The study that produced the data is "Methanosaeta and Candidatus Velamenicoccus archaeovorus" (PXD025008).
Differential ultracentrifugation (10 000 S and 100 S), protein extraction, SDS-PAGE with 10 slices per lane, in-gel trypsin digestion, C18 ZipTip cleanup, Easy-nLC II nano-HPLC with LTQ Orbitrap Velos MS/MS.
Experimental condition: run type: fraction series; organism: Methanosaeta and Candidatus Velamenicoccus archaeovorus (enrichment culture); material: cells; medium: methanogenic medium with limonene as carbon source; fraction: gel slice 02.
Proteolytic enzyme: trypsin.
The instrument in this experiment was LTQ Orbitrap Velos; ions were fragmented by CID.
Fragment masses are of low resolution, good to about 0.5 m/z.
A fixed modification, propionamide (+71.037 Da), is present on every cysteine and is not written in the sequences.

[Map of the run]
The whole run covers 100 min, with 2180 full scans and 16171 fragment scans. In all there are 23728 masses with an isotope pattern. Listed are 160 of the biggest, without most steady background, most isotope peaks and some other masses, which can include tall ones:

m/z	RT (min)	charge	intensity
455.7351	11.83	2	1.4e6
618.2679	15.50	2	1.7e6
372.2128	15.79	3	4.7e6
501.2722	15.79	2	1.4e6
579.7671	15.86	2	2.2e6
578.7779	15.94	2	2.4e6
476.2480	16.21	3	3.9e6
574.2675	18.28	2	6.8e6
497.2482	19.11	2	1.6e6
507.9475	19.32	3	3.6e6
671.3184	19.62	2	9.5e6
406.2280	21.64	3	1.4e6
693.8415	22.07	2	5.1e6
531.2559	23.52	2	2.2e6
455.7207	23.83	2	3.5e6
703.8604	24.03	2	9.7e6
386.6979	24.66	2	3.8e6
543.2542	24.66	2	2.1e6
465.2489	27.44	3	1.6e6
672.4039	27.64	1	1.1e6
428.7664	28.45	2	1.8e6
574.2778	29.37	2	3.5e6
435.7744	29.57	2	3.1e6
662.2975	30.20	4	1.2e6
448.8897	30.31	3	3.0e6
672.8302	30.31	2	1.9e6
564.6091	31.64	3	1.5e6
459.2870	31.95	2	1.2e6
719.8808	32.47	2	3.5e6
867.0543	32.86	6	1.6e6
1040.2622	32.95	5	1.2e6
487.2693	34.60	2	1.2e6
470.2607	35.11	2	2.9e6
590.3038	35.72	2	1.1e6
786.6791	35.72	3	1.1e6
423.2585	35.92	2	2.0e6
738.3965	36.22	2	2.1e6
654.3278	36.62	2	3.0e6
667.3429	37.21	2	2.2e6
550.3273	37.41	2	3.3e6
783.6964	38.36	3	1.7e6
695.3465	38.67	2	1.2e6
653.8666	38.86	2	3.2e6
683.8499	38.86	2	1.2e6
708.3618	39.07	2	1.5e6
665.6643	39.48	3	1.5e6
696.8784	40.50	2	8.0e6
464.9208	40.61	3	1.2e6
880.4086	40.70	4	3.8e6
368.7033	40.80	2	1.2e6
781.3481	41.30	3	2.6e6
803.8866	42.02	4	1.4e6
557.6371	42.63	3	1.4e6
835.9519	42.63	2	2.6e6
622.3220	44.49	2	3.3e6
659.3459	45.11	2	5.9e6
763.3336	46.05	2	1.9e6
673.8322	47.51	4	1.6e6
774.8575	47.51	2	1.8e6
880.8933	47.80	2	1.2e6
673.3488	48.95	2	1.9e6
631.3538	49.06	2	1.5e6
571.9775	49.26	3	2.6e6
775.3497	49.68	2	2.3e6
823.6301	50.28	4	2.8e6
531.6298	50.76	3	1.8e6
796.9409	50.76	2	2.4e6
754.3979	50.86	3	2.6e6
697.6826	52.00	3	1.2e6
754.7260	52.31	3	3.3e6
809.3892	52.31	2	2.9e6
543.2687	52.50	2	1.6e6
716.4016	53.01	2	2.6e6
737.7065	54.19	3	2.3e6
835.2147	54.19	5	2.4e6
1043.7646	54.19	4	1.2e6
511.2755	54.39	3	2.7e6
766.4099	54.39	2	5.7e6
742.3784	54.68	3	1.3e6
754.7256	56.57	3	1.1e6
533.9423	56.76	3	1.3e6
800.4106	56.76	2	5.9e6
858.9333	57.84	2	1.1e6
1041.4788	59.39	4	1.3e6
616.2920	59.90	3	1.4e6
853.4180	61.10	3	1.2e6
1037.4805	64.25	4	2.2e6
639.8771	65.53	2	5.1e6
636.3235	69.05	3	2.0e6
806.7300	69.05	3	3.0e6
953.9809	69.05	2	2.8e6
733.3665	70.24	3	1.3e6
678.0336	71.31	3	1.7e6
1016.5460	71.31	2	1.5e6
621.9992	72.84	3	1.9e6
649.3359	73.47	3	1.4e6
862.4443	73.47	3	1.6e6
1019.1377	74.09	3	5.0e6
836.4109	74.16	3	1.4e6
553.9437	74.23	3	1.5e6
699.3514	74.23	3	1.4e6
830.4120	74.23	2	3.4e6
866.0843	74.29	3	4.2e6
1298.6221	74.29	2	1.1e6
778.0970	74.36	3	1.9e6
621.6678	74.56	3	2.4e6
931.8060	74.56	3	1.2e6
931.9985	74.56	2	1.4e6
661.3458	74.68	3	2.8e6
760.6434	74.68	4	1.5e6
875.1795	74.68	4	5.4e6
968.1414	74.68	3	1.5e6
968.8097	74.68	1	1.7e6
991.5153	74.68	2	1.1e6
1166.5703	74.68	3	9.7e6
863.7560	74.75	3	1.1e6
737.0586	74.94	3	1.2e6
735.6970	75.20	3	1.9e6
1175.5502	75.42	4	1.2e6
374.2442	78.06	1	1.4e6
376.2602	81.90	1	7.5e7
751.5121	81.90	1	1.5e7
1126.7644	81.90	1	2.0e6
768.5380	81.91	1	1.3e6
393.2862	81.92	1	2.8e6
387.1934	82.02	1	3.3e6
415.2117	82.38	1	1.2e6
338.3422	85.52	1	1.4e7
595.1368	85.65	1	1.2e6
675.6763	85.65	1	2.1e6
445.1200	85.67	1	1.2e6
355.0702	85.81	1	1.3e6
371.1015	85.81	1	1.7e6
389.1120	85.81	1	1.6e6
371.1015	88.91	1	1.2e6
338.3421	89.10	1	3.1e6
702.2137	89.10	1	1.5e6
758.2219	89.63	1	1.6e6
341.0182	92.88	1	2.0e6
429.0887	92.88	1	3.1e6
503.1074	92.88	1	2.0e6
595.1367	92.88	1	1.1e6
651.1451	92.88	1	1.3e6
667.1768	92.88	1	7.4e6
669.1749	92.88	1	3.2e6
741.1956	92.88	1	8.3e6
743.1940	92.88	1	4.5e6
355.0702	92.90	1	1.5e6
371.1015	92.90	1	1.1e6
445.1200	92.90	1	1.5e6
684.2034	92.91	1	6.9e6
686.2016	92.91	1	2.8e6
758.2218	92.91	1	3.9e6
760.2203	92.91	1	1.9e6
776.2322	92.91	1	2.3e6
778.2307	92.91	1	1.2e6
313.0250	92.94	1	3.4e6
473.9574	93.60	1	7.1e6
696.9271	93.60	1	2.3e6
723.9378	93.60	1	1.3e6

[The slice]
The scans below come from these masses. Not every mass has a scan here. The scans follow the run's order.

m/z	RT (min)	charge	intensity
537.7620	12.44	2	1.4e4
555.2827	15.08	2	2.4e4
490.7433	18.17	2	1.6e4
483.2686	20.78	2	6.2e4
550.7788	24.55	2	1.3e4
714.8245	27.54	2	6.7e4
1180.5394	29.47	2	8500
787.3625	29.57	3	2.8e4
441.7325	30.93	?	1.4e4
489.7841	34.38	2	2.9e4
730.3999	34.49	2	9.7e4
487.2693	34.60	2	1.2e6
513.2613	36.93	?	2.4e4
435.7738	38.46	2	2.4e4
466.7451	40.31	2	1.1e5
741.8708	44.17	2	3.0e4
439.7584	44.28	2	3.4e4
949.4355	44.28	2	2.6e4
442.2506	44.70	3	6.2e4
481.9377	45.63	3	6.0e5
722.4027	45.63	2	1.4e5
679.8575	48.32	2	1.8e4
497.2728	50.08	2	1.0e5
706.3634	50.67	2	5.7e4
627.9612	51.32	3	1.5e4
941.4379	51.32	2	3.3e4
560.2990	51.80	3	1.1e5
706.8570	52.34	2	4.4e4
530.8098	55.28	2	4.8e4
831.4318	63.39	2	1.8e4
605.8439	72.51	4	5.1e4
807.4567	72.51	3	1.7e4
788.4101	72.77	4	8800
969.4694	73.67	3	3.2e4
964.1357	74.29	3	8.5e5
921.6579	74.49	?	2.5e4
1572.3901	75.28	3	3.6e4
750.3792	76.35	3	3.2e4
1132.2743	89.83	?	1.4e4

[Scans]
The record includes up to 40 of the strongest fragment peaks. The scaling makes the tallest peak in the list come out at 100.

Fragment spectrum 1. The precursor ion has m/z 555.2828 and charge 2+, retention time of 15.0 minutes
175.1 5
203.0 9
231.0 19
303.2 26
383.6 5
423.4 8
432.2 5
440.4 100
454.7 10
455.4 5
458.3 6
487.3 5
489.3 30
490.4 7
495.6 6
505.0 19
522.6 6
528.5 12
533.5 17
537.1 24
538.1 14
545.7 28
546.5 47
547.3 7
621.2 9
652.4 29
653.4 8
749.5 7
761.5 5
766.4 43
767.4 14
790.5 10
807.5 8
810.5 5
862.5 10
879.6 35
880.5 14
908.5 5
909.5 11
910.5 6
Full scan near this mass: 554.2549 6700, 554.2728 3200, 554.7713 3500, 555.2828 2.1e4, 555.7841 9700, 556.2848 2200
Fragment ions:
ion	m/z
y(1)	175.1
y(2)	303.2
y(3)	432.2
y(4)	489.3
y(5)	652.4
y(6)	766.4
y(7)	879.6
y(7)++	440.4
y(8)++	505.0
b(2)	231.0
b(4)	458.3
b(5)	621.2
b(7)	807.5
y(6)-NH3	749.5
y(7)-NH3	862.5
b(7)-NH3	790.5
a(2)	203.0
precursor-H2O++	546.5
y(4) isotope	490.4
y(5) isotope	653.4
y(6) isotope	767.4
y(7) isotope	880.5
Hits:
1. TELNYGEKR [0.99]

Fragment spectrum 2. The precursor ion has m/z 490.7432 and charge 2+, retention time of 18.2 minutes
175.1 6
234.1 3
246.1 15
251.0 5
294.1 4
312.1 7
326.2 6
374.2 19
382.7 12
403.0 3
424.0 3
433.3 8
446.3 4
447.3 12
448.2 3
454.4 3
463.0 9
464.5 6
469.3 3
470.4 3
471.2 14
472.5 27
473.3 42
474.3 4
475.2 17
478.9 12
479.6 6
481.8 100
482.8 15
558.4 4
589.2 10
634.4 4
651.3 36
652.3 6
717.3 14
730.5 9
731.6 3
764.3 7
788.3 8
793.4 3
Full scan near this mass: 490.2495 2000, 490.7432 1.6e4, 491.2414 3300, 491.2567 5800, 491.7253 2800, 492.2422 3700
Fragment ions:
ion	m/z
y(1)	175.1
y(2)	246.1
y(3)	374.2
y(5)	651.3
y(5)++	326.2
y(6)	764.3
y(6)++	382.7
y(4)-NH3	471.2
y(5)-NH3	634.4
b(3)-H2O	312.1
b(4)-H2O	475.2
b(5)-H2O	589.2
b(6)-H2O	717.3
b(7)-H2O	788.3
precursor-H2O++	481.8
y(5) isotope	652.3
Hits:
1. ESIYNQAR [0.90]

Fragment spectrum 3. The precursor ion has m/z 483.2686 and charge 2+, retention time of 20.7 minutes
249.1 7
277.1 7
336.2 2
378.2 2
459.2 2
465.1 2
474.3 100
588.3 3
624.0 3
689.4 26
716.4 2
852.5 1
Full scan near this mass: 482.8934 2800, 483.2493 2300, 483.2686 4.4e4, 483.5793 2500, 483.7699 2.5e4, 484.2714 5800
Fragment ions:
ion	m/z
y(6)	588.3
y(7)	689.4
y(8)	852.5
b(2)	277.1
b(3)	378.2
y(7)-H2O++	336.2
b(4)-H2O	459.2
a(2)	249.1
precursor-H2O++	474.3
Hits:
1. IYTVSPASK [0.90]

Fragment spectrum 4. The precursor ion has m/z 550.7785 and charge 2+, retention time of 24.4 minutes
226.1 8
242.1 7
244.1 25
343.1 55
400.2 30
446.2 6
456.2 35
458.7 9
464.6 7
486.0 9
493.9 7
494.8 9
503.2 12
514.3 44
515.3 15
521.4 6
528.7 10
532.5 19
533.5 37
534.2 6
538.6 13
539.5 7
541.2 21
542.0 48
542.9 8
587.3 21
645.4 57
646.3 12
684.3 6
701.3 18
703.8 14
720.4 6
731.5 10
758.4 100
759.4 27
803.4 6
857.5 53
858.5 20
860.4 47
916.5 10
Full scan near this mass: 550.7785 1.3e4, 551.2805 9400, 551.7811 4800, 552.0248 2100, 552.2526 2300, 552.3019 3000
Fragment ions:
ion	m/z
y(3)	400.2
y(4)	514.3
y(5)	645.4
y(6)	758.4
y(7)	857.5
y(8)++	493.9
b(2)	244.1
b(3)	343.1
b(4)	456.2
b(5)	587.3
b(6)	701.3
b(2)-H2O	226.1
b(6)-NH3	684.3
precursor-H2O++	542.0
y(4) isotope	515.3
y(5) isotope	646.3
y(6) isotope	759.4
y(7) isotope	858.5
Hits:
1. NEVLMNPQR [0.99]

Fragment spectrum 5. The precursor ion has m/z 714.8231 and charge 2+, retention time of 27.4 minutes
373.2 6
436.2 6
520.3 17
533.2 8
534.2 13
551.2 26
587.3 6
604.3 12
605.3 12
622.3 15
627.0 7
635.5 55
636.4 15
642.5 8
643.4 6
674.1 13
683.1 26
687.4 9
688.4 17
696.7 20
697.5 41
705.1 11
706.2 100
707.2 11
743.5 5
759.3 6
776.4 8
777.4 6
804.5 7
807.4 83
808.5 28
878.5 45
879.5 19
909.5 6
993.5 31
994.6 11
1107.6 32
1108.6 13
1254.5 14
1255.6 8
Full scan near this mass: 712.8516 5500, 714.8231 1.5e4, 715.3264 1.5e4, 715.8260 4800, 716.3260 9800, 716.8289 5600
Fragment ions:
ion	m/z
y(3)	373.2
y(4)	520.3
y(5)	635.5
y(7)	807.4
y(8)	878.5
y(9)	993.5
y(10)	1107.6
b(4)	436.2
b(5)	551.2
b(6)	622.3
b(9)	909.5
b(12)	1254.5
y(6)-H2O	688.4
y(11)-H2O++	627.0
b(5)-H2O	533.2
b(5)-NH3	534.2
b(6)-H2O	604.3
b(6)-NH3	605.3
b(8)-H2O	776.4
y(5) isotope	636.4
y(7) isotope	808.5
y(8) isotope	879.5
y(9) isotope	994.6
y(10) isotope	1108.6
b(12) isotope	1255.6
Hits:
1. TGYNDATADM[Oxidation]VVR [0.99]

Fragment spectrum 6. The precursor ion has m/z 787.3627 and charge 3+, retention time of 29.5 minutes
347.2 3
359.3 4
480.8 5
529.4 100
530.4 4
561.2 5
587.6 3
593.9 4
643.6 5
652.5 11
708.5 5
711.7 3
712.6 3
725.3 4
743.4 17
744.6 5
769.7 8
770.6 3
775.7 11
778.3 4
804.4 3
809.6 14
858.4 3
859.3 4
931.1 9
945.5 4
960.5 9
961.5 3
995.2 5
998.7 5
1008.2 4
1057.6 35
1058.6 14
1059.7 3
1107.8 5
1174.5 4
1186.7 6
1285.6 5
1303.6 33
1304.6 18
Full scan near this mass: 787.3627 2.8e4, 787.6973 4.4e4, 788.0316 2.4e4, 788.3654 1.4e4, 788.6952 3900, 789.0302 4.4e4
Fragment ions:
ion	m/z
y(3)	347.2
y(9)	960.5
y(9)++	480.8
y(10)	1057.6
y(10)++	529.4
y(11)	1186.7
y(11)++	593.9
y(13)++	708.5
y(15)++	809.6
y(18)++	931.1
y(19)++	995.2
b(7)	743.4
b(8)	858.4
b(9)	945.5
b(11)	1174.5
b(12)	1303.6
b(12)++	652.5
b(7)-H2O	725.3
b(12)-H2O	1285.6
b(19)-H2O++	998.7
b(7) isotope	744.6
y(9) isotope	961.5
y(10) isotope	1058.6
b(12) isotope	1304.6
Hits:
1. EIEQSGVDSTQEPPDSNTVAEK [0.99]

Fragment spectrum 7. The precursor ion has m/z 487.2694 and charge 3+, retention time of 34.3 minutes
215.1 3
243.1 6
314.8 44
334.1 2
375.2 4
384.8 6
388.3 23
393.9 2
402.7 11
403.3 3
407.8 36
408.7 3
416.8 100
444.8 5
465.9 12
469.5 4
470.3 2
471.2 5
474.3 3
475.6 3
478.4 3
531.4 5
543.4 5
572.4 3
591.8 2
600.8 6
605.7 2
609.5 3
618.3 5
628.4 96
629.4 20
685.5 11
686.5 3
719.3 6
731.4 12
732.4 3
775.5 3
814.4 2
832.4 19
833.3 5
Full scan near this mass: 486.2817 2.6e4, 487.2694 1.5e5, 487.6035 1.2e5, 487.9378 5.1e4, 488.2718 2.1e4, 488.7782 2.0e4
Fragment ions:
ion	m/z
y(3)	375.2
y(4)	474.3
y(5)	531.4
y(6)	628.4
y(6)++	314.8
y(7)	775.5
y(7)++	388.3
y(8)++	444.8
y(11)++	609.5
b(2)	243.1
b(4)	471.2
b(5)	572.4
b(6)	685.5
b(7)	832.4
b(7)++	416.8
b(7)-H2O	814.4
b(7)-H2O++	407.8
a(2)	215.1
y(6) isotope	629.4
b(6) isotope	686.5
b(7) isotope	833.3
Hits:
1. NKDITLM[Oxidation]PGVSIR [0.99]

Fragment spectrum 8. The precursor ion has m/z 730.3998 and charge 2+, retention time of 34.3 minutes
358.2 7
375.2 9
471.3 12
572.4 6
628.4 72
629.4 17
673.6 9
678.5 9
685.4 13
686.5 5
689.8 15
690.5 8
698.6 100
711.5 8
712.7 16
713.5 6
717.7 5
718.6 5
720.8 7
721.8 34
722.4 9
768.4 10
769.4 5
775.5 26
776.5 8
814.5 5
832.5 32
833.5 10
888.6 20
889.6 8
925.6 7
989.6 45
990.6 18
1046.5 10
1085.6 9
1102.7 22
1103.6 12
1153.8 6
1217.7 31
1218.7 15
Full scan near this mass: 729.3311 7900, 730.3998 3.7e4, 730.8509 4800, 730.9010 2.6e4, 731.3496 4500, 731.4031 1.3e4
The same neutral mass as scan 7, in a different charge state and at about the same time. Shared peaks include scan 7's b(4), b(5), b(6), b(7), y(3), y(6) and y(7).
Fragment ions:
ion	m/z
y(3)	375.2
y(6)	628.4
y(7)	775.5
y(8)	888.6
y(9)	989.6
y(10)	1102.7
y(11)	1217.7
y(12)++	673.6
b(3)	358.2
b(4)	471.3
b(5)	572.4
b(6)	685.4
b(7)	832.5
b(10)	1085.6
b(7)-H2O	814.5
precursor-H2O++	721.8
y(6) isotope	629.4
b(6) isotope	686.5
y(7) isotope	776.5
b(7) isotope	833.5
y(8) isotope	889.6
y(9) isotope	990.6
y(10) isotope	1103.6
y(11) isotope	1218.7
Hits:
1. NKDITLM[Oxidation]PGVSIR [0.99]

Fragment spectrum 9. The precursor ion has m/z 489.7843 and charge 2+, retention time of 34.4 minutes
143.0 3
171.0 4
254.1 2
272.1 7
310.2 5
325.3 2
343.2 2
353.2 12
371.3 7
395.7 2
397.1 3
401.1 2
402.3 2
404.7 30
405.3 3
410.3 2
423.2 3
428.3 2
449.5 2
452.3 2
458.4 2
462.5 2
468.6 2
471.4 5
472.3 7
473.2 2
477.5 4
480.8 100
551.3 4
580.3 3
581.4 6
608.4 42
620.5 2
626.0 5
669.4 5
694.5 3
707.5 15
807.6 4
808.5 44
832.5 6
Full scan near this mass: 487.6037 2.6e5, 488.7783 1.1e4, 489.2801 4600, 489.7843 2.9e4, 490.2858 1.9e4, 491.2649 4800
Fragment ions:
ion	m/z
y(2)	310.2
y(3)	423.2
y(4)	551.3
y(5)	608.4
y(6)	707.5
y(7)	808.5
y(7)++	404.7
b(2)	171.0
b(3)	272.1
b(4)	371.3
b(5)	428.3
b(7)	669.4
b(8)	832.5
y(3)-H2O	405.3
b(3)-H2O	254.1
b(4)-H2O	353.2
b(5)-H2O	410.3
a(2)	143.0
a(4)	343.2
precursor-H2O++	480.8
Hits:
1. GITVGQIYK [0.99]

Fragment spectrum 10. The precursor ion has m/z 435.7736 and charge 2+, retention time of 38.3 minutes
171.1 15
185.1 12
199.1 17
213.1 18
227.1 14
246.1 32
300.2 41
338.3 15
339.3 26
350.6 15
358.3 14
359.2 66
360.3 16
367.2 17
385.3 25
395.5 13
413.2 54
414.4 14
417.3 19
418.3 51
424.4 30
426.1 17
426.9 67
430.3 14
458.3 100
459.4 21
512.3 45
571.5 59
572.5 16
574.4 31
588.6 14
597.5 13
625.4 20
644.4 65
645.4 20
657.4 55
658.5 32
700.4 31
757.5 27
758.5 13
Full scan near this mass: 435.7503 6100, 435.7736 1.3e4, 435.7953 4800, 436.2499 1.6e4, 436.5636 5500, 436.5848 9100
Fragment ions:
ion	m/z
y(2)	246.1
y(3)	359.2
y(4)	458.3
y(5)	571.5
y(6)	700.4
y(7)	757.5
b(2)	171.1
b(3)	300.2
b(4)	413.2
b(5)	512.3
b(6)	625.4
a(4)	385.3
precursor-H2O++	426.9
y(3) isotope	360.3
b(4) isotope	414.4
y(4) isotope	459.4
y(5) isotope	572.5
y(7) isotope	758.5
Hits:
1. LGEIVLAR [0.99]

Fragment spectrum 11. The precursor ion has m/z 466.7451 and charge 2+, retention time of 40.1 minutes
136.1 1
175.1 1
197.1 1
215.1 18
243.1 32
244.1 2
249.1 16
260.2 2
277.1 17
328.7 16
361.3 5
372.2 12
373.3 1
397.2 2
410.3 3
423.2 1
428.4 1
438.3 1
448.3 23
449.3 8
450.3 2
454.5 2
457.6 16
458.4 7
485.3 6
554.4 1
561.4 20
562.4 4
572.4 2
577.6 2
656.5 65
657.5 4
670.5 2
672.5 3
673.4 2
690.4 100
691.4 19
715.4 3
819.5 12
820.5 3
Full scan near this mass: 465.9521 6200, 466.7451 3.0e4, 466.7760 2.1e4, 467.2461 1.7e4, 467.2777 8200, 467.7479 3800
Fragment ions:
ion	m/z
y(2)	361.3
y(3)	448.3
y(4)	561.4
y(5)	690.4
y(6)	819.5
y(6)++	410.3
b(2)	243.1
b(3)	372.2
b(4)	485.3
b(5)	572.4
y(5)-H2O	672.5
b(5)-H2O	554.4
a(2)	215.1
precursor-H2O++	457.6
b(3) isotope	373.3
y(3) isotope	449.3
y(4) isotope	562.4
y(5) isotope	691.4
y(6) isotope	820.5
Hits:
1. IEELSWR [0.99]

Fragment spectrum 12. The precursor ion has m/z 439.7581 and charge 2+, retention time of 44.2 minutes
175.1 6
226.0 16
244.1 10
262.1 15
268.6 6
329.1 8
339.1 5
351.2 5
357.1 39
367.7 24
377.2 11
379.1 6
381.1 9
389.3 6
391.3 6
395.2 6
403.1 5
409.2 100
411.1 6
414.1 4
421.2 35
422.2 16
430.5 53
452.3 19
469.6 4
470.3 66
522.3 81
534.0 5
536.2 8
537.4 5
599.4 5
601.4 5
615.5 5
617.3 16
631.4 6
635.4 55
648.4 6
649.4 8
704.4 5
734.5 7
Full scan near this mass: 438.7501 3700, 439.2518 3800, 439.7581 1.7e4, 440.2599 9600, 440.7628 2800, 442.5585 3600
Fragment ions:
ion	m/z
y(1)	175.1
y(2)	262.1
y(3)	409.2
y(4)	522.3
y(5)	635.4
y(6)	734.5
y(6)++	367.7
b(3)	244.1
b(4)	357.1
b(5)	470.3
b(6)	617.3
b(7)	704.4
b(3)-H2O	226.0
b(4)-H2O	339.1
b(5)-H2O	452.3
b(6)-H2O	599.4
precursor-H2O++	430.5
Hits:
1. GSVLLFSR [0.99]

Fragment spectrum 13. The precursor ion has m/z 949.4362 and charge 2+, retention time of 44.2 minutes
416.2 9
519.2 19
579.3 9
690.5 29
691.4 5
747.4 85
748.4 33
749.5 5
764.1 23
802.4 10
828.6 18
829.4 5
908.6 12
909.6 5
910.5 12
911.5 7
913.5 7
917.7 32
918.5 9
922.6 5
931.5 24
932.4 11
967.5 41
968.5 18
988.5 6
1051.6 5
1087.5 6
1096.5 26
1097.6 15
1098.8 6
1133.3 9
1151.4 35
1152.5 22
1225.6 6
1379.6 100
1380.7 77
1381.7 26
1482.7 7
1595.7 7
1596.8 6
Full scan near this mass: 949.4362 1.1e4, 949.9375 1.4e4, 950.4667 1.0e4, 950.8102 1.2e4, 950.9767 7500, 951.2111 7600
Fragment ions:
ion	m/z
y(4)	416.2
y(5)	579.3
y(7)	747.4
y(8)	910.5
y(9)	967.5
y(10)	1096.5
y(11)	1225.6
y(13)	1379.6
y(13)++	690.5
y(14)++	764.1
y(15)++	828.6
b(4)	519.2
b(7)	802.4
b(8)	931.5
b(9)	988.5
b(10)	1151.4
b(13)	1482.7
b(14)	1595.7
b(8)-H2O	913.5
y(7) isotope	748.4
y(8) isotope	911.5
b(8) isotope	932.4
y(9) isotope	968.5
y(10) isotope	1097.6
b(10) isotope	1152.5
y(13) isotope	1380.7
b(14) isotope	1596.8
Hits:
1. LEEM[Oxidation]PGEEGYPAYLGAR [0.99]

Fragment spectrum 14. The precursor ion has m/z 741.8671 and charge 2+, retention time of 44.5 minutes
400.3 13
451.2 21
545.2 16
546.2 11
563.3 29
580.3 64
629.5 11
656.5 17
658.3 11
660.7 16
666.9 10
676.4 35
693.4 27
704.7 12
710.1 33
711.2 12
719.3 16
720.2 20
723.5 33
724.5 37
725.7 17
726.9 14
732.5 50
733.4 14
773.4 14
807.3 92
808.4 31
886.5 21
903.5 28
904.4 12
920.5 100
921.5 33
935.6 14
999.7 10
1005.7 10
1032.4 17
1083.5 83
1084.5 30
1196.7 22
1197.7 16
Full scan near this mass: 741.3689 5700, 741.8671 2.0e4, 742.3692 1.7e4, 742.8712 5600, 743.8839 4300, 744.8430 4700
Fragment ions:
ion	m/z
y(3)	451.2
y(4)	580.3
y(5)	693.4
y(6)	807.3
y(7)	920.5
y(8)	1083.5
y(9)	1196.7
b(4)	400.3
b(5)	563.3
b(6)	676.4
b(8)	903.5
b(9)	1032.4
b(5)-H2O	545.2
b(6)-H2O	658.3
b(7)-NH3	773.4
b(8)-NH3	886.5
precursor-H2O++	732.5
y(6) isotope	808.4
b(8) isotope	904.4
y(7) isotope	921.5
y(8) isotope	1084.5
y(9) isotope	1197.7
Hits:
1. TGQLYLNIEEM[Oxidation]R [0.99]

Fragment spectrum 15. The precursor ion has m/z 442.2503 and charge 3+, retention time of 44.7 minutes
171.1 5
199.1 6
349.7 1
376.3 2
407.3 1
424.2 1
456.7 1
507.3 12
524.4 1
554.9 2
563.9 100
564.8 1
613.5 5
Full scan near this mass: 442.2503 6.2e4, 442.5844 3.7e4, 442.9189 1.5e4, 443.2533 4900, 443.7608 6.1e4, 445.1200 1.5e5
Fragment ions:
ion	m/z
y(8)++	507.3
y(9)++	563.9
y(9)+++	376.3
y(10)++	613.5
b(2)	199.1
a(2)	171.1
Hits:
1. VVITVDGFYRR [0.99]

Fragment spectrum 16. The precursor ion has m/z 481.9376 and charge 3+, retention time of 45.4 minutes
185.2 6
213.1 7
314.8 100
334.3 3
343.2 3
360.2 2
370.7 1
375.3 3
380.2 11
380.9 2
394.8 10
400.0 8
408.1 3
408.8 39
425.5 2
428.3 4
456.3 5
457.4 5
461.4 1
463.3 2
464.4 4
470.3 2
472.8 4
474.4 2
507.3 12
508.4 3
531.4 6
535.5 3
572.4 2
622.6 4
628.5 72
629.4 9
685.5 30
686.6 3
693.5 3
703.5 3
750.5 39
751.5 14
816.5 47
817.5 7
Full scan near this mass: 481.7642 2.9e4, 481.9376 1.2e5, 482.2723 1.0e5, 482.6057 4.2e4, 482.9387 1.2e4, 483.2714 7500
Relative to scan 8, this peptide measures about 15.99 Da lighter. The peaks in common include that scan's b(5), b(6), y(3) and y(6). Moved by the same mass: scan 8's b(7) to 816.5.
Fragment ions:
ion	m/z
y(3)	375.3
y(4)	474.4
y(5)	531.4
y(6)	628.5
y(6)++	314.8
y(7)++	380.2
b(5)	572.4
b(6)	685.5
b(6)++	343.2
b(7)	816.5
b(7)++	408.8
y(4)-H2O	456.3
y(6) isotope	629.4
b(6) isotope	686.6
b(7) isotope	817.5
Hits:
1. NKDITLMPGVSIR [0.99]

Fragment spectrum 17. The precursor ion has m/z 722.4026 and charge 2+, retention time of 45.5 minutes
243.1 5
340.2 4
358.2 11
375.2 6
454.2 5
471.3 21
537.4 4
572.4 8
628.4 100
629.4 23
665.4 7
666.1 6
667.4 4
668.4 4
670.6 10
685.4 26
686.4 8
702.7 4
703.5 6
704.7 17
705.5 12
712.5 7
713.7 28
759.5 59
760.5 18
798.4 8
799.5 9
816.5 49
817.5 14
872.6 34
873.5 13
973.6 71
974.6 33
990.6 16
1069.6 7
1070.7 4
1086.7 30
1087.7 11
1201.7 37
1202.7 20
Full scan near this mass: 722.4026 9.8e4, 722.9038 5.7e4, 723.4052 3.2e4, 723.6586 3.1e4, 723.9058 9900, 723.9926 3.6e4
The same neutral mass as scan 16, in a different charge state and at about the same time. Recurring here: that scan's b(5), b(6), b(7), y(3) and y(6).
Fragment ions:
ion	m/z
y(3)	375.2
y(6)	628.4
y(7)	759.5
y(8)	872.6
y(9)	973.6
y(10)	1086.7
y(11)	1201.7
y(12)++	665.4
b(2)	243.1
b(3)	358.2
b(4)	471.3
b(5)	572.4
b(6)	685.4
b(7)	816.5
b(10)	1069.6
b(3)-H2O	340.2
b(4)-NH3	454.2
b(6)-H2O	667.4
b(7)-H2O	798.4
b(7)-NH3	799.5
precursor-H2O++	713.7
y(6) isotope	629.4
b(6) isotope	686.4
y(7) isotope	760.5
b(7) isotope	817.5
y(8) isotope	873.5
y(9) isotope	974.6
b(10) isotope	1070.7
y(10) isotope	1087.7
y(11) isotope	1202.7
Hits:
1. NKDITLMPGVSIR [0.99]

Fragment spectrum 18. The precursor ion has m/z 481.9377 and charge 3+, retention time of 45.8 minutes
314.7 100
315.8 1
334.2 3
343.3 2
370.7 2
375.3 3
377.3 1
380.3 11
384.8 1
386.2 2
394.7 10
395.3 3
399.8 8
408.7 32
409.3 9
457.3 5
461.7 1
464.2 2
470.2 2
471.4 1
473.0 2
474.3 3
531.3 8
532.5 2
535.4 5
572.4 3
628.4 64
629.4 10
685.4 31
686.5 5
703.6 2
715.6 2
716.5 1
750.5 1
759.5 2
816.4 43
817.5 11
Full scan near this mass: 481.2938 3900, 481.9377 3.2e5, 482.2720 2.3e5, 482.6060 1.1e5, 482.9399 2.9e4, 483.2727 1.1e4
Same precursor as scan 16 and at about the same time. Recurring here: scan 16's b(7), b(7)++, y(3), y(4), y(5), y(6), y(6)++ and y(7)++.
Fragment ions:
ion	m/z
y(3)	375.3
y(4)	474.3
y(5)	531.3
y(6)	628.4
y(6)++	314.7
y(7)	759.5
y(7)++	380.3
b(5)	572.4
b(6)	685.4
b(6)++	343.3
b(7)	816.4
b(7)++	408.7
b(6)-H2O++	334.2
b(7)-H2O++	399.8
y(5) isotope	532.5
y(6) isotope	629.4
b(6) isotope	686.5
b(7) isotope	817.5
Hits:
1. NKDITLMPGVSIR [0.99]

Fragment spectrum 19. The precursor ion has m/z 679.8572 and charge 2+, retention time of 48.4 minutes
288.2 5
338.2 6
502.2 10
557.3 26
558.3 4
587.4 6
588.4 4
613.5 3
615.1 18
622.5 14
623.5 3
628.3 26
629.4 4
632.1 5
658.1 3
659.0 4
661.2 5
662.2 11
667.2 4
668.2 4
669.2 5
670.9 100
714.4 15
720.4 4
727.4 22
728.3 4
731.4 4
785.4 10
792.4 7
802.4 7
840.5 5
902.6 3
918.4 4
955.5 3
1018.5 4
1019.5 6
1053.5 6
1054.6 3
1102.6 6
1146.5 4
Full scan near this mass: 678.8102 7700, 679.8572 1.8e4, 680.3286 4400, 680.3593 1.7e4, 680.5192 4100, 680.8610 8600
Fragment ions:
ion	m/z
y(2)	288.2
y(5)	557.3
y(6)	628.3
y(7)	727.4
y(8)	840.5
y(9)	955.5
y(10)	1102.6
b(6)	731.4
b(7)	802.4
b(4)-NH3	502.2
b(6)-NH3	714.4
b(7)-NH3	785.4
b(10)-H2O	1053.5
precursor-H2O++	670.9
y(5) isotope	558.3
y(6) isotope	629.4
y(7) isotope	728.3
Hits:
1. QQFDIVAPGDIR [0.99]

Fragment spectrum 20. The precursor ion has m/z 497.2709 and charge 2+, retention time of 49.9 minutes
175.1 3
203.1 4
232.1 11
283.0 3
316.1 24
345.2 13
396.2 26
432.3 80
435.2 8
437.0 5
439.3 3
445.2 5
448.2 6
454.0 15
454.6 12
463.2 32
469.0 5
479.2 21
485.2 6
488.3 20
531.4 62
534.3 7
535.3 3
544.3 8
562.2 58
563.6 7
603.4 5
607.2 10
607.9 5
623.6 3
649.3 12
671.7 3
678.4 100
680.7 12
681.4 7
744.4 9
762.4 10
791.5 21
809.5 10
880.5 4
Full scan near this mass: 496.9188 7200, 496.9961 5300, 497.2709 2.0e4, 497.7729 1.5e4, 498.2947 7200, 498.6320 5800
Fragment ions:
ion	m/z
y(2)	232.1
y(3)	345.2
y(4)	432.3
y(5)	531.4
y(6)	678.4
y(7)	791.5
y(7)++	396.2
y(8)++	454.0
b(2)	203.1
b(3)	316.1
b(4)	463.2
b(5)	562.2
b(6)	649.3
b(7)	762.4
b(4)-H2O	445.2
b(5)-H2O	544.3
b(7)-H2O	744.4
a(4)	435.2
a(5)	534.3
precursor-H2O++	488.3
Hits:
1. SDIFVSLGR [0.99]

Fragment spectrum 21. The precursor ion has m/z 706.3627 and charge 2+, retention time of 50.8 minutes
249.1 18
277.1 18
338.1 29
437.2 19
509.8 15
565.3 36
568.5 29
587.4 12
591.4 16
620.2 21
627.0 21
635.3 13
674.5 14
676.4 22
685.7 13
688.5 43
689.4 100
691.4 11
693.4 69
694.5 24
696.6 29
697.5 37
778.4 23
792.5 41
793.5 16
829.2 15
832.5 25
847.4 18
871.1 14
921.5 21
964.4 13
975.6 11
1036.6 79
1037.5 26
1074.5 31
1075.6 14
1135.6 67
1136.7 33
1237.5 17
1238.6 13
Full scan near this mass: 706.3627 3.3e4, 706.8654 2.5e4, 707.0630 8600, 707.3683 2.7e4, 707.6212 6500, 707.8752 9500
Fragment ions:
ion	m/z
y(2)	338.1
y(3)	437.2
y(4)	565.3
y(5)	693.4
y(6)	792.5
y(7)	921.5
y(8)	1036.6
y(9)	1135.6
y(9)++	568.5
b(2)	277.1
b(5)	620.2
b(7)	847.4
b(8)	975.6
b(9)	1074.5
b(10)	1237.5
y(5)-NH3	676.4
y(8)-H2O++	509.8
a(2)	249.1
precursor-H2O++	697.5
y(5) isotope	694.5
y(6) isotope	793.5
y(8) isotope	1037.5
b(9) isotope	1075.6
y(9) isotope	1136.7
b(10) isotope	1238.6
Hits:
1. YLVDEVQQVYR [0.99]

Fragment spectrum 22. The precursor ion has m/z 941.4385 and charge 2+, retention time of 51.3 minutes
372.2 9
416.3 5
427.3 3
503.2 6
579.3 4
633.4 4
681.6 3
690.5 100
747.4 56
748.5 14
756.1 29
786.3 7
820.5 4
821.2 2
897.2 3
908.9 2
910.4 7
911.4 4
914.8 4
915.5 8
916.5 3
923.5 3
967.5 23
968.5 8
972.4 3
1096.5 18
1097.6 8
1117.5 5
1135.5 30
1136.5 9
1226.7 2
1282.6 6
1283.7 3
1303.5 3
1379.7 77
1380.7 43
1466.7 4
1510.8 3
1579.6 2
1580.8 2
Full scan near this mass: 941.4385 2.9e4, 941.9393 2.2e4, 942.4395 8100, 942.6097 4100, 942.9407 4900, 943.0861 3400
Relative to scan 13, the neutral mass is about 16.00 Da lighter. The peaks in common include that scan's y(4), y(5), y(7), y(8), y(9), y(10), y(13) and y(13)++. Moved by the same mass: that scan's b(4) to 503.2, b(7) to 786.3, b(8) to 915.5, b(9) to 972.4, b(10) to 1135.5.
Fragment ions:
ion	m/z
y(4)	416.3
y(5)	579.3
y(7)	747.4
y(8)	910.4
y(9)	967.5
y(10)	1096.5
y(12)	1282.6
y(13)	1379.7
y(13)++	690.5
y(14)	1510.8
y(14)++	756.1
y(15)++	820.5
b(3)	372.2
b(4)	503.2
b(7)	786.3
b(8)	915.5
b(9)	972.4
b(10)	1135.5
b(12)	1303.5
b(13)	1466.7
b(14)	1579.6
y(6)-NH3	633.4
b(8)-H2O	897.2
b(10)-H2O	1117.5
y(7) isotope	748.5
y(8) isotope	911.4
b(8) isotope	916.5
y(9) isotope	968.5
y(10) isotope	1097.6
b(10) isotope	1136.5
y(12) isotope	1283.7
y(13) isotope	1380.7
b(14) isotope	1580.8
Hits:
1. LEEMPGEEGYPAYLGAR [0.99]

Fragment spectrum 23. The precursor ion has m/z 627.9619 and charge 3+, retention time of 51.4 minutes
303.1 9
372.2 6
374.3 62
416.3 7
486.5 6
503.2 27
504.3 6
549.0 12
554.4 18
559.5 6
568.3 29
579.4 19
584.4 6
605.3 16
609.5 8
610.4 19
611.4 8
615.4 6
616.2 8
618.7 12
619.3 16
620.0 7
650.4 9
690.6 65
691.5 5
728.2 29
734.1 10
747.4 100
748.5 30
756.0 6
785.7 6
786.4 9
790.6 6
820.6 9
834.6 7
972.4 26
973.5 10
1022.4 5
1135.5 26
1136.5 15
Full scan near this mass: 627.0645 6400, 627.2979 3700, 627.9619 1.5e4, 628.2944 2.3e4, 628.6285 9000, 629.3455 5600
Same neutral mass as scan 22, at another charge and at about the same time. Shared peaks include scan 22's b(9), b(10), y(4), y(5), y(7), y(13)++, y(14)++ and y(15)++.
Fragment ions:
ion	m/z
y(3)	303.1
y(4)	416.3
y(5)	579.4
y(6)	650.4
y(7)	747.4
y(7)++	374.3
y(10)++	549.0
y(13)++	690.6
y(14)++	756.0
y(15)++	820.6
b(3)	372.2
b(4)	503.2
b(7)	786.4
b(9)	972.4
b(10)	1135.5
b(10)++	568.3
b(13)++	734.1
b(14)++	790.6
b(4) isotope	504.3
y(7) isotope	748.5
b(9) isotope	973.5
b(10) isotope	1136.5
Hits:
1. LEEMPGEEGYPAYLGAR [0.99]

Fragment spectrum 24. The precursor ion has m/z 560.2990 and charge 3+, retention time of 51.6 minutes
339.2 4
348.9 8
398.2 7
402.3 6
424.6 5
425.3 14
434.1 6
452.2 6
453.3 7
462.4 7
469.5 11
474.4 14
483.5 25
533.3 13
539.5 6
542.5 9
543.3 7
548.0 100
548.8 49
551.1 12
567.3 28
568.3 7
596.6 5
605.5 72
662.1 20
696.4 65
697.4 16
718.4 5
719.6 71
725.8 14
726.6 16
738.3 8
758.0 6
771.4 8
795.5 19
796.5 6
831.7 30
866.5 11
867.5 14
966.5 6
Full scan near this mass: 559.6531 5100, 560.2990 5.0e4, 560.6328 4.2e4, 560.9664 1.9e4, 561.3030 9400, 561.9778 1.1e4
Fragment ions:
ion	m/z
y(4)	402.3
y(5)	533.3
y(6)	696.4
y(6)++	348.9
y(7)	795.5
y(8)++	462.4
y(10)++	548.0
y(11)++	605.5
y(12)++	662.1
y(13)++	719.6
b(3)-H2O	339.2
b(4)-H2O	452.2
b(5)-H2O	567.3
b(7)-H2O	738.3
b(8)-H2O	866.5
b(8)-NH3	867.5
b(9)-NH3	966.5
b(9)-H2O++	483.5
b(14)-H2O++	758.0
y(6) isotope	697.4
y(7) isotope	796.5
Hits:
1. QIDIDGNKVYMALAK [0.99]

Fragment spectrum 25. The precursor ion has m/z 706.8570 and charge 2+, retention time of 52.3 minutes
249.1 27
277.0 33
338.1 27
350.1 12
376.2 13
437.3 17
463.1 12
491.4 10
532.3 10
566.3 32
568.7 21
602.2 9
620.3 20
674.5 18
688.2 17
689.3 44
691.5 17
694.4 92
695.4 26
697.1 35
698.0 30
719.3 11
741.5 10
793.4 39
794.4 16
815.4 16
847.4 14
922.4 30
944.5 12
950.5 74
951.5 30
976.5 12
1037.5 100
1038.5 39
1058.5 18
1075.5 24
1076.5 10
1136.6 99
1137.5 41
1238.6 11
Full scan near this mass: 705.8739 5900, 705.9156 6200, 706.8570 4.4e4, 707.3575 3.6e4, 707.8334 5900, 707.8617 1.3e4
Relative to scan 21, the neutral mass is about 0.99 Da heavier. Shared peaks include scan 21's b(2), b(5), b(7), y(2) and y(3).
Fragment ions:
ion	m/z
y(2)	338.1
y(3)	437.3
y(4)	566.3
y(5)	694.4
y(6)	793.4
y(7)	922.4
y(8)	1037.5
y(9)	1136.6
b(2)	277.0
b(3)	376.2
b(4)	491.4
b(5)	620.3
b(6)	719.3
b(7)	847.4
b(8)	976.5
b(9)	1075.5
b(10)	1238.6
b(9)-NH3	1058.5
a(2)	249.1
y(5) isotope	695.4
y(6) isotope	794.4
y(8) isotope	1038.5
b(9) isotope	1076.5
y(9) isotope	1137.5
Hits:
1. YLVDEVQQ[Deamidated]VYR [0.98]

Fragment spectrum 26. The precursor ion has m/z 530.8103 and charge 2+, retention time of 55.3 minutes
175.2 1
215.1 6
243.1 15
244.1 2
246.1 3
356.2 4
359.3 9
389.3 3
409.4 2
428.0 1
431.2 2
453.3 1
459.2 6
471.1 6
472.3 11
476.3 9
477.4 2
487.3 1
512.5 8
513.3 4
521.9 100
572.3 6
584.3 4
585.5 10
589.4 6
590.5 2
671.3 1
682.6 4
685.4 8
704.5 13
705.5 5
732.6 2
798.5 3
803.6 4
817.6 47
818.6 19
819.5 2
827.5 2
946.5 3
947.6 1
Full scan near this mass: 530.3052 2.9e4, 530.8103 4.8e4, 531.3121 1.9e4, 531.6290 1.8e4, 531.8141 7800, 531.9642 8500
Fragment ions:
ion	m/z
y(1)	175.2
y(2)	246.1
y(3)	359.3
y(4)	472.3
y(5)	585.5
y(6)	732.6
y(7)	803.6
b(4)	476.3
b(5)	589.4
b(4)-NH3	459.2
b(5)-NH3	572.3
b(6)-NH3	685.4
b(7)-NH3	798.5
precursor-H2O++	521.9
b(4) isotope	477.4
b(5) isotope	590.5
Hits:
1. QEAFLLLAR [0.99]

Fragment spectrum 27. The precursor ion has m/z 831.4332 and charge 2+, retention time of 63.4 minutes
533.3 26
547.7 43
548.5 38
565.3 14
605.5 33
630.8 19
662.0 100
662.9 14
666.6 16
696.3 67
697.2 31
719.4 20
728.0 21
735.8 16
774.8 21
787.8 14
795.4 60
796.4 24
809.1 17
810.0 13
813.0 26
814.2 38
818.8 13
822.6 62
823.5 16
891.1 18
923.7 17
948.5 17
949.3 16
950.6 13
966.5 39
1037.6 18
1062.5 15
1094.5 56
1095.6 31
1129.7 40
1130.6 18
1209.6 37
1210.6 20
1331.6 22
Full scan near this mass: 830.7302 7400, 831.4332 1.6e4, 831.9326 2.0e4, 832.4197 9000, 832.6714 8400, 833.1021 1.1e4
Compared with scan 24, this peptide measures about 17.02 Da lighter. The peaks in common include that scan's y(5), y(6), y(7), y(10)++, y(11)++, y(12)++ and y(13)++.
Fragment ions:
ion	m/z
y(5)	533.3
y(6)	696.3
y(7)	795.4
y(9)	1037.6
y(10)	1094.5
y(10)++	547.7
y(11)	1209.6
y(11)++	605.5
y(12)++	662.0
y(13)++	719.4
b(9)	966.5
b(10)	1129.7
b(10)++	565.3
b(11)++	630.8
b(12)	1331.6
b(9)-H2O	948.5
precursor-H2O++	822.6
y(6) isotope	697.2
y(7) isotope	796.4
y(10) isotope	1095.6
b(10) isotope	1130.6
y(11) isotope	1210.6
Hits:
1. [Gln->pyro-Glu]-QIDIDGNKVYMALAK [0.99]

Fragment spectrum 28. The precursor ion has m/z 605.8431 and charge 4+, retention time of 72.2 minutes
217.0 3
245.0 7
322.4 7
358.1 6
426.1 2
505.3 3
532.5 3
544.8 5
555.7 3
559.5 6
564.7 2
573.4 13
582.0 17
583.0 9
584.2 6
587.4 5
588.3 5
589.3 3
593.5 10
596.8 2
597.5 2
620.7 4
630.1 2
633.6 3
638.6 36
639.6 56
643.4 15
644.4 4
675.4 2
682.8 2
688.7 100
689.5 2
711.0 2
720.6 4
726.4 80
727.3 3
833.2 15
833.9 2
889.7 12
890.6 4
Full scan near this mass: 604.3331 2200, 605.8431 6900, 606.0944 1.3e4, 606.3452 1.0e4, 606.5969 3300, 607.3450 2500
Fragment ions:
ion	m/z
y(7)	643.4
y(7)++	322.4
y(11)++	532.5
y(12)++	582.0
y(13)++	638.6
y(19)+++	639.6
y(21)+++	726.4
b(2)	245.0
b(3)	358.1
b(4)	505.3
b(6)	675.4
b(15)++	833.2
b(16)++	889.7
b(16)+++	593.5
a(2)	217.0
b(10)++ or y(12)-NH3++	573.4
y(7) isotope	644.4
Hits:
1. DELFGLKENVIVGHLIPAGTGLK [0.99]

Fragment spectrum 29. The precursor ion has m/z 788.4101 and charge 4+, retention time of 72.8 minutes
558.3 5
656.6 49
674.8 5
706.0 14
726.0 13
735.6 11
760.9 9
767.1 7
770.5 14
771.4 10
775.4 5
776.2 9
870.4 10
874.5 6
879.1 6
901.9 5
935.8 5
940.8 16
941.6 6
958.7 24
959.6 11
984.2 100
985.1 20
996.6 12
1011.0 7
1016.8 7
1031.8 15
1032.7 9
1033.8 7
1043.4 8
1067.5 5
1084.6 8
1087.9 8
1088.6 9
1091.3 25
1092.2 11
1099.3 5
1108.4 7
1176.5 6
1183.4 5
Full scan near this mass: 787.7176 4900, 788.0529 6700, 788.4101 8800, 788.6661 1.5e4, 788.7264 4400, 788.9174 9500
Fragment ions:
ion	m/z
y(19)+++	656.6
y(23)++	1176.5
b(5)	558.3
b(8)	870.4
b(10)	1084.6
y(28)+++ or y(19)++	984.2
Hits:
1. TVEEVLQAVDVPICIGGSGN[Deamidated]PDKDPVVLSK [0.60]

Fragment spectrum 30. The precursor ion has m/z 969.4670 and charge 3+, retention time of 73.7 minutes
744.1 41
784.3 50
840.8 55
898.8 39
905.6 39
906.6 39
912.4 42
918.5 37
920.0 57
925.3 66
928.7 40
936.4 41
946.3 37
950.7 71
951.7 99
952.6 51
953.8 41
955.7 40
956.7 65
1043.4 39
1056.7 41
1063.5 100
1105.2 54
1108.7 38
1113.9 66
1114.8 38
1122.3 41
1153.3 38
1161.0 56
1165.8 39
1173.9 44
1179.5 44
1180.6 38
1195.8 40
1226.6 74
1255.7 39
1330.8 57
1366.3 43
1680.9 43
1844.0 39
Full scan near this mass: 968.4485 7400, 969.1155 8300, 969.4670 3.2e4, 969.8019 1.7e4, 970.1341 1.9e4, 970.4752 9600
Fragment ions:
ion	m/z
y(9)	1063.5
y(15)++	905.6
y(22)++	1255.7
b(15)++	784.3
b(17)	1844.0
y(14)++ or b(16)++	840.8
y(10) or b(12)	1226.6
y(14) or b(16)	1680.9
Hits:
1. LEPGESASLNVEVELLYPM[Oxidation]DAGWSQR [0.60]

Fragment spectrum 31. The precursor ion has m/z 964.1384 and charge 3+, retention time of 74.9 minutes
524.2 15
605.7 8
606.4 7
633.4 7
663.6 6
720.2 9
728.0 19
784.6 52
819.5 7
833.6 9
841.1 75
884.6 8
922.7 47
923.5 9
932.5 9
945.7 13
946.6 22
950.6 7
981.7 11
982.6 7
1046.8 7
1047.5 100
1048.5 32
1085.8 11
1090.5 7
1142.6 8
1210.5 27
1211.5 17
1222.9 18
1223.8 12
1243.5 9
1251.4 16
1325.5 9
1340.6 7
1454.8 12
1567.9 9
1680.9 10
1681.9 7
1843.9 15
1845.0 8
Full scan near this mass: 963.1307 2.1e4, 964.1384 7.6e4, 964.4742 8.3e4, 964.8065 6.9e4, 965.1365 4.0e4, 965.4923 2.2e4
Fragment ions:
ion	m/z
y(5)	633.4
y(7)	819.5
y(8)	950.6
y(9)	1047.5
y(9)++	524.2
y(10)	1210.5
y(10)++	605.7
b(9)	884.6
b(13)++	663.6
b(14)	1454.8
b(14)++	728.0
b(15)	1567.9
b(15)++	784.6
b(16)	1680.9
b(16)++	841.1
b(17)	1843.9
b(17)++	922.7
b(23)++	1251.4
y(8)-H2O	932.5
y(9) isotope	1048.5
y(10) isotope	1211.5
b(16) isotope	1681.9
b(17) isotope	1845.0
Hits:
1. LEPGESASLNVEVELLYPMDAGWSQR [0.90]

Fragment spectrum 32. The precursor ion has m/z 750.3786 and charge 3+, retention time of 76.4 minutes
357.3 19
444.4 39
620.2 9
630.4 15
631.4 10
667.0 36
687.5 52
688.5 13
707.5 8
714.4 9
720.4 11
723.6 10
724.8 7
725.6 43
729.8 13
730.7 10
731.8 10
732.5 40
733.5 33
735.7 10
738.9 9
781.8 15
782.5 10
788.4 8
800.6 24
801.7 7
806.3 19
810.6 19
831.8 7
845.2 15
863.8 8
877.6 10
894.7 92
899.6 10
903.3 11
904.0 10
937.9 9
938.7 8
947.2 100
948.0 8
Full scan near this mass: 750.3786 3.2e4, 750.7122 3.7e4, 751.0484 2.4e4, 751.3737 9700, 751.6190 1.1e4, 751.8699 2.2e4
Fragment ions:
ion	m/z
y(3)	357.3
y(4)	444.4
y(6)	630.4
y(7)	687.5
y(8)	800.6
y(9)	899.6
b(5)	620.2
b(6)	707.5
b(7)	806.3
b(8)	877.6
b(14)++	725.6
b(15)++	781.8
b(16)++	810.6
b(19)++	947.2
b(7)-H2O	788.4
b(13)-H2O++	667.0
b(17)-H2O++	845.2
b(18)-H2O++	894.7
y(7) isotope	688.5
y(8) isotope	801.7
Hits:
1. M[Oxidation]DDLESVASDLSAVLGSVSPIK [0.90]

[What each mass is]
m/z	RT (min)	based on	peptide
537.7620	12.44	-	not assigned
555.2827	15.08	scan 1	TELNYGEKR
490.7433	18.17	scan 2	ESIYNQAR
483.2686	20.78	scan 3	IYTVSPASK
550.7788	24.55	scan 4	NEVLMNPQR
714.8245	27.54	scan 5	TGYNDATADM[Oxidation]VVR
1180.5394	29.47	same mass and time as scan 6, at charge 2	EIEQSGVDSTQEPPDSNTVAEK
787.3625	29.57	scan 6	EIEQSGVDSTQEPPDSNTVAEK
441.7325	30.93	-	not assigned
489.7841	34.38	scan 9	GITVGQIYK
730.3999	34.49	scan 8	NKDITLM[Oxidation]PGVSIR
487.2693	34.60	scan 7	NKDITLM[Oxidation]PGVSIR
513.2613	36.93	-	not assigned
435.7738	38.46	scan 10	LGEIVLAR
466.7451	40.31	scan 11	IEELSWR
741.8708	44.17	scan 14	TGQLYLNIEEM[Oxidation]R
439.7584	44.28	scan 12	GSVLLFSR
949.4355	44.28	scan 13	LEEM[Oxidation]PGEEGYPAYLGAR
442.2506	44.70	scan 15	VVITVDGFYRR
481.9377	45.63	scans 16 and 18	NKDITLMPGVSIR
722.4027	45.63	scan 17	NKDITLMPGVSIR
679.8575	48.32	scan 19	QQFDIVAPGDIR
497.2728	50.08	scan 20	SDIFVSLGR
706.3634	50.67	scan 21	YLVDEVQQVYR
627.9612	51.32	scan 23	LEEMPGEEGYPAYLGAR
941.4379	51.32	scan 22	LEEMPGEEGYPAYLGAR
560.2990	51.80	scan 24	QIDIDGNKVYMALAK
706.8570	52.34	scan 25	YLVDEVQQ[Deamidated]VYR
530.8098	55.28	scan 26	QEAFLLLAR
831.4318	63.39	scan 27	[Gln->pyro-Glu]-QIDIDGNKVYMALAK
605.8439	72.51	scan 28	DELFGLKENVIVGHLIPAGTGLK
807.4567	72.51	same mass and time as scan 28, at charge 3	DELFGLKENVIVGHLIPAGTGLK
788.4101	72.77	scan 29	TVEEVLQAVDVPICIGGSGN[Deamidated]PDKDPVVLSK (uncertain)
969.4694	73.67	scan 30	LEPGESASLNVEVELLYPM[Oxidation]DAGWSQR (uncertain)
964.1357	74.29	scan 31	LEPGESASLNVEVELLYPMDAGWSQR
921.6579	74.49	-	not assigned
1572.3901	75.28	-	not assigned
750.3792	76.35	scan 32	M[Oxidation]DDLESVASDLSAVLGSVSPIK
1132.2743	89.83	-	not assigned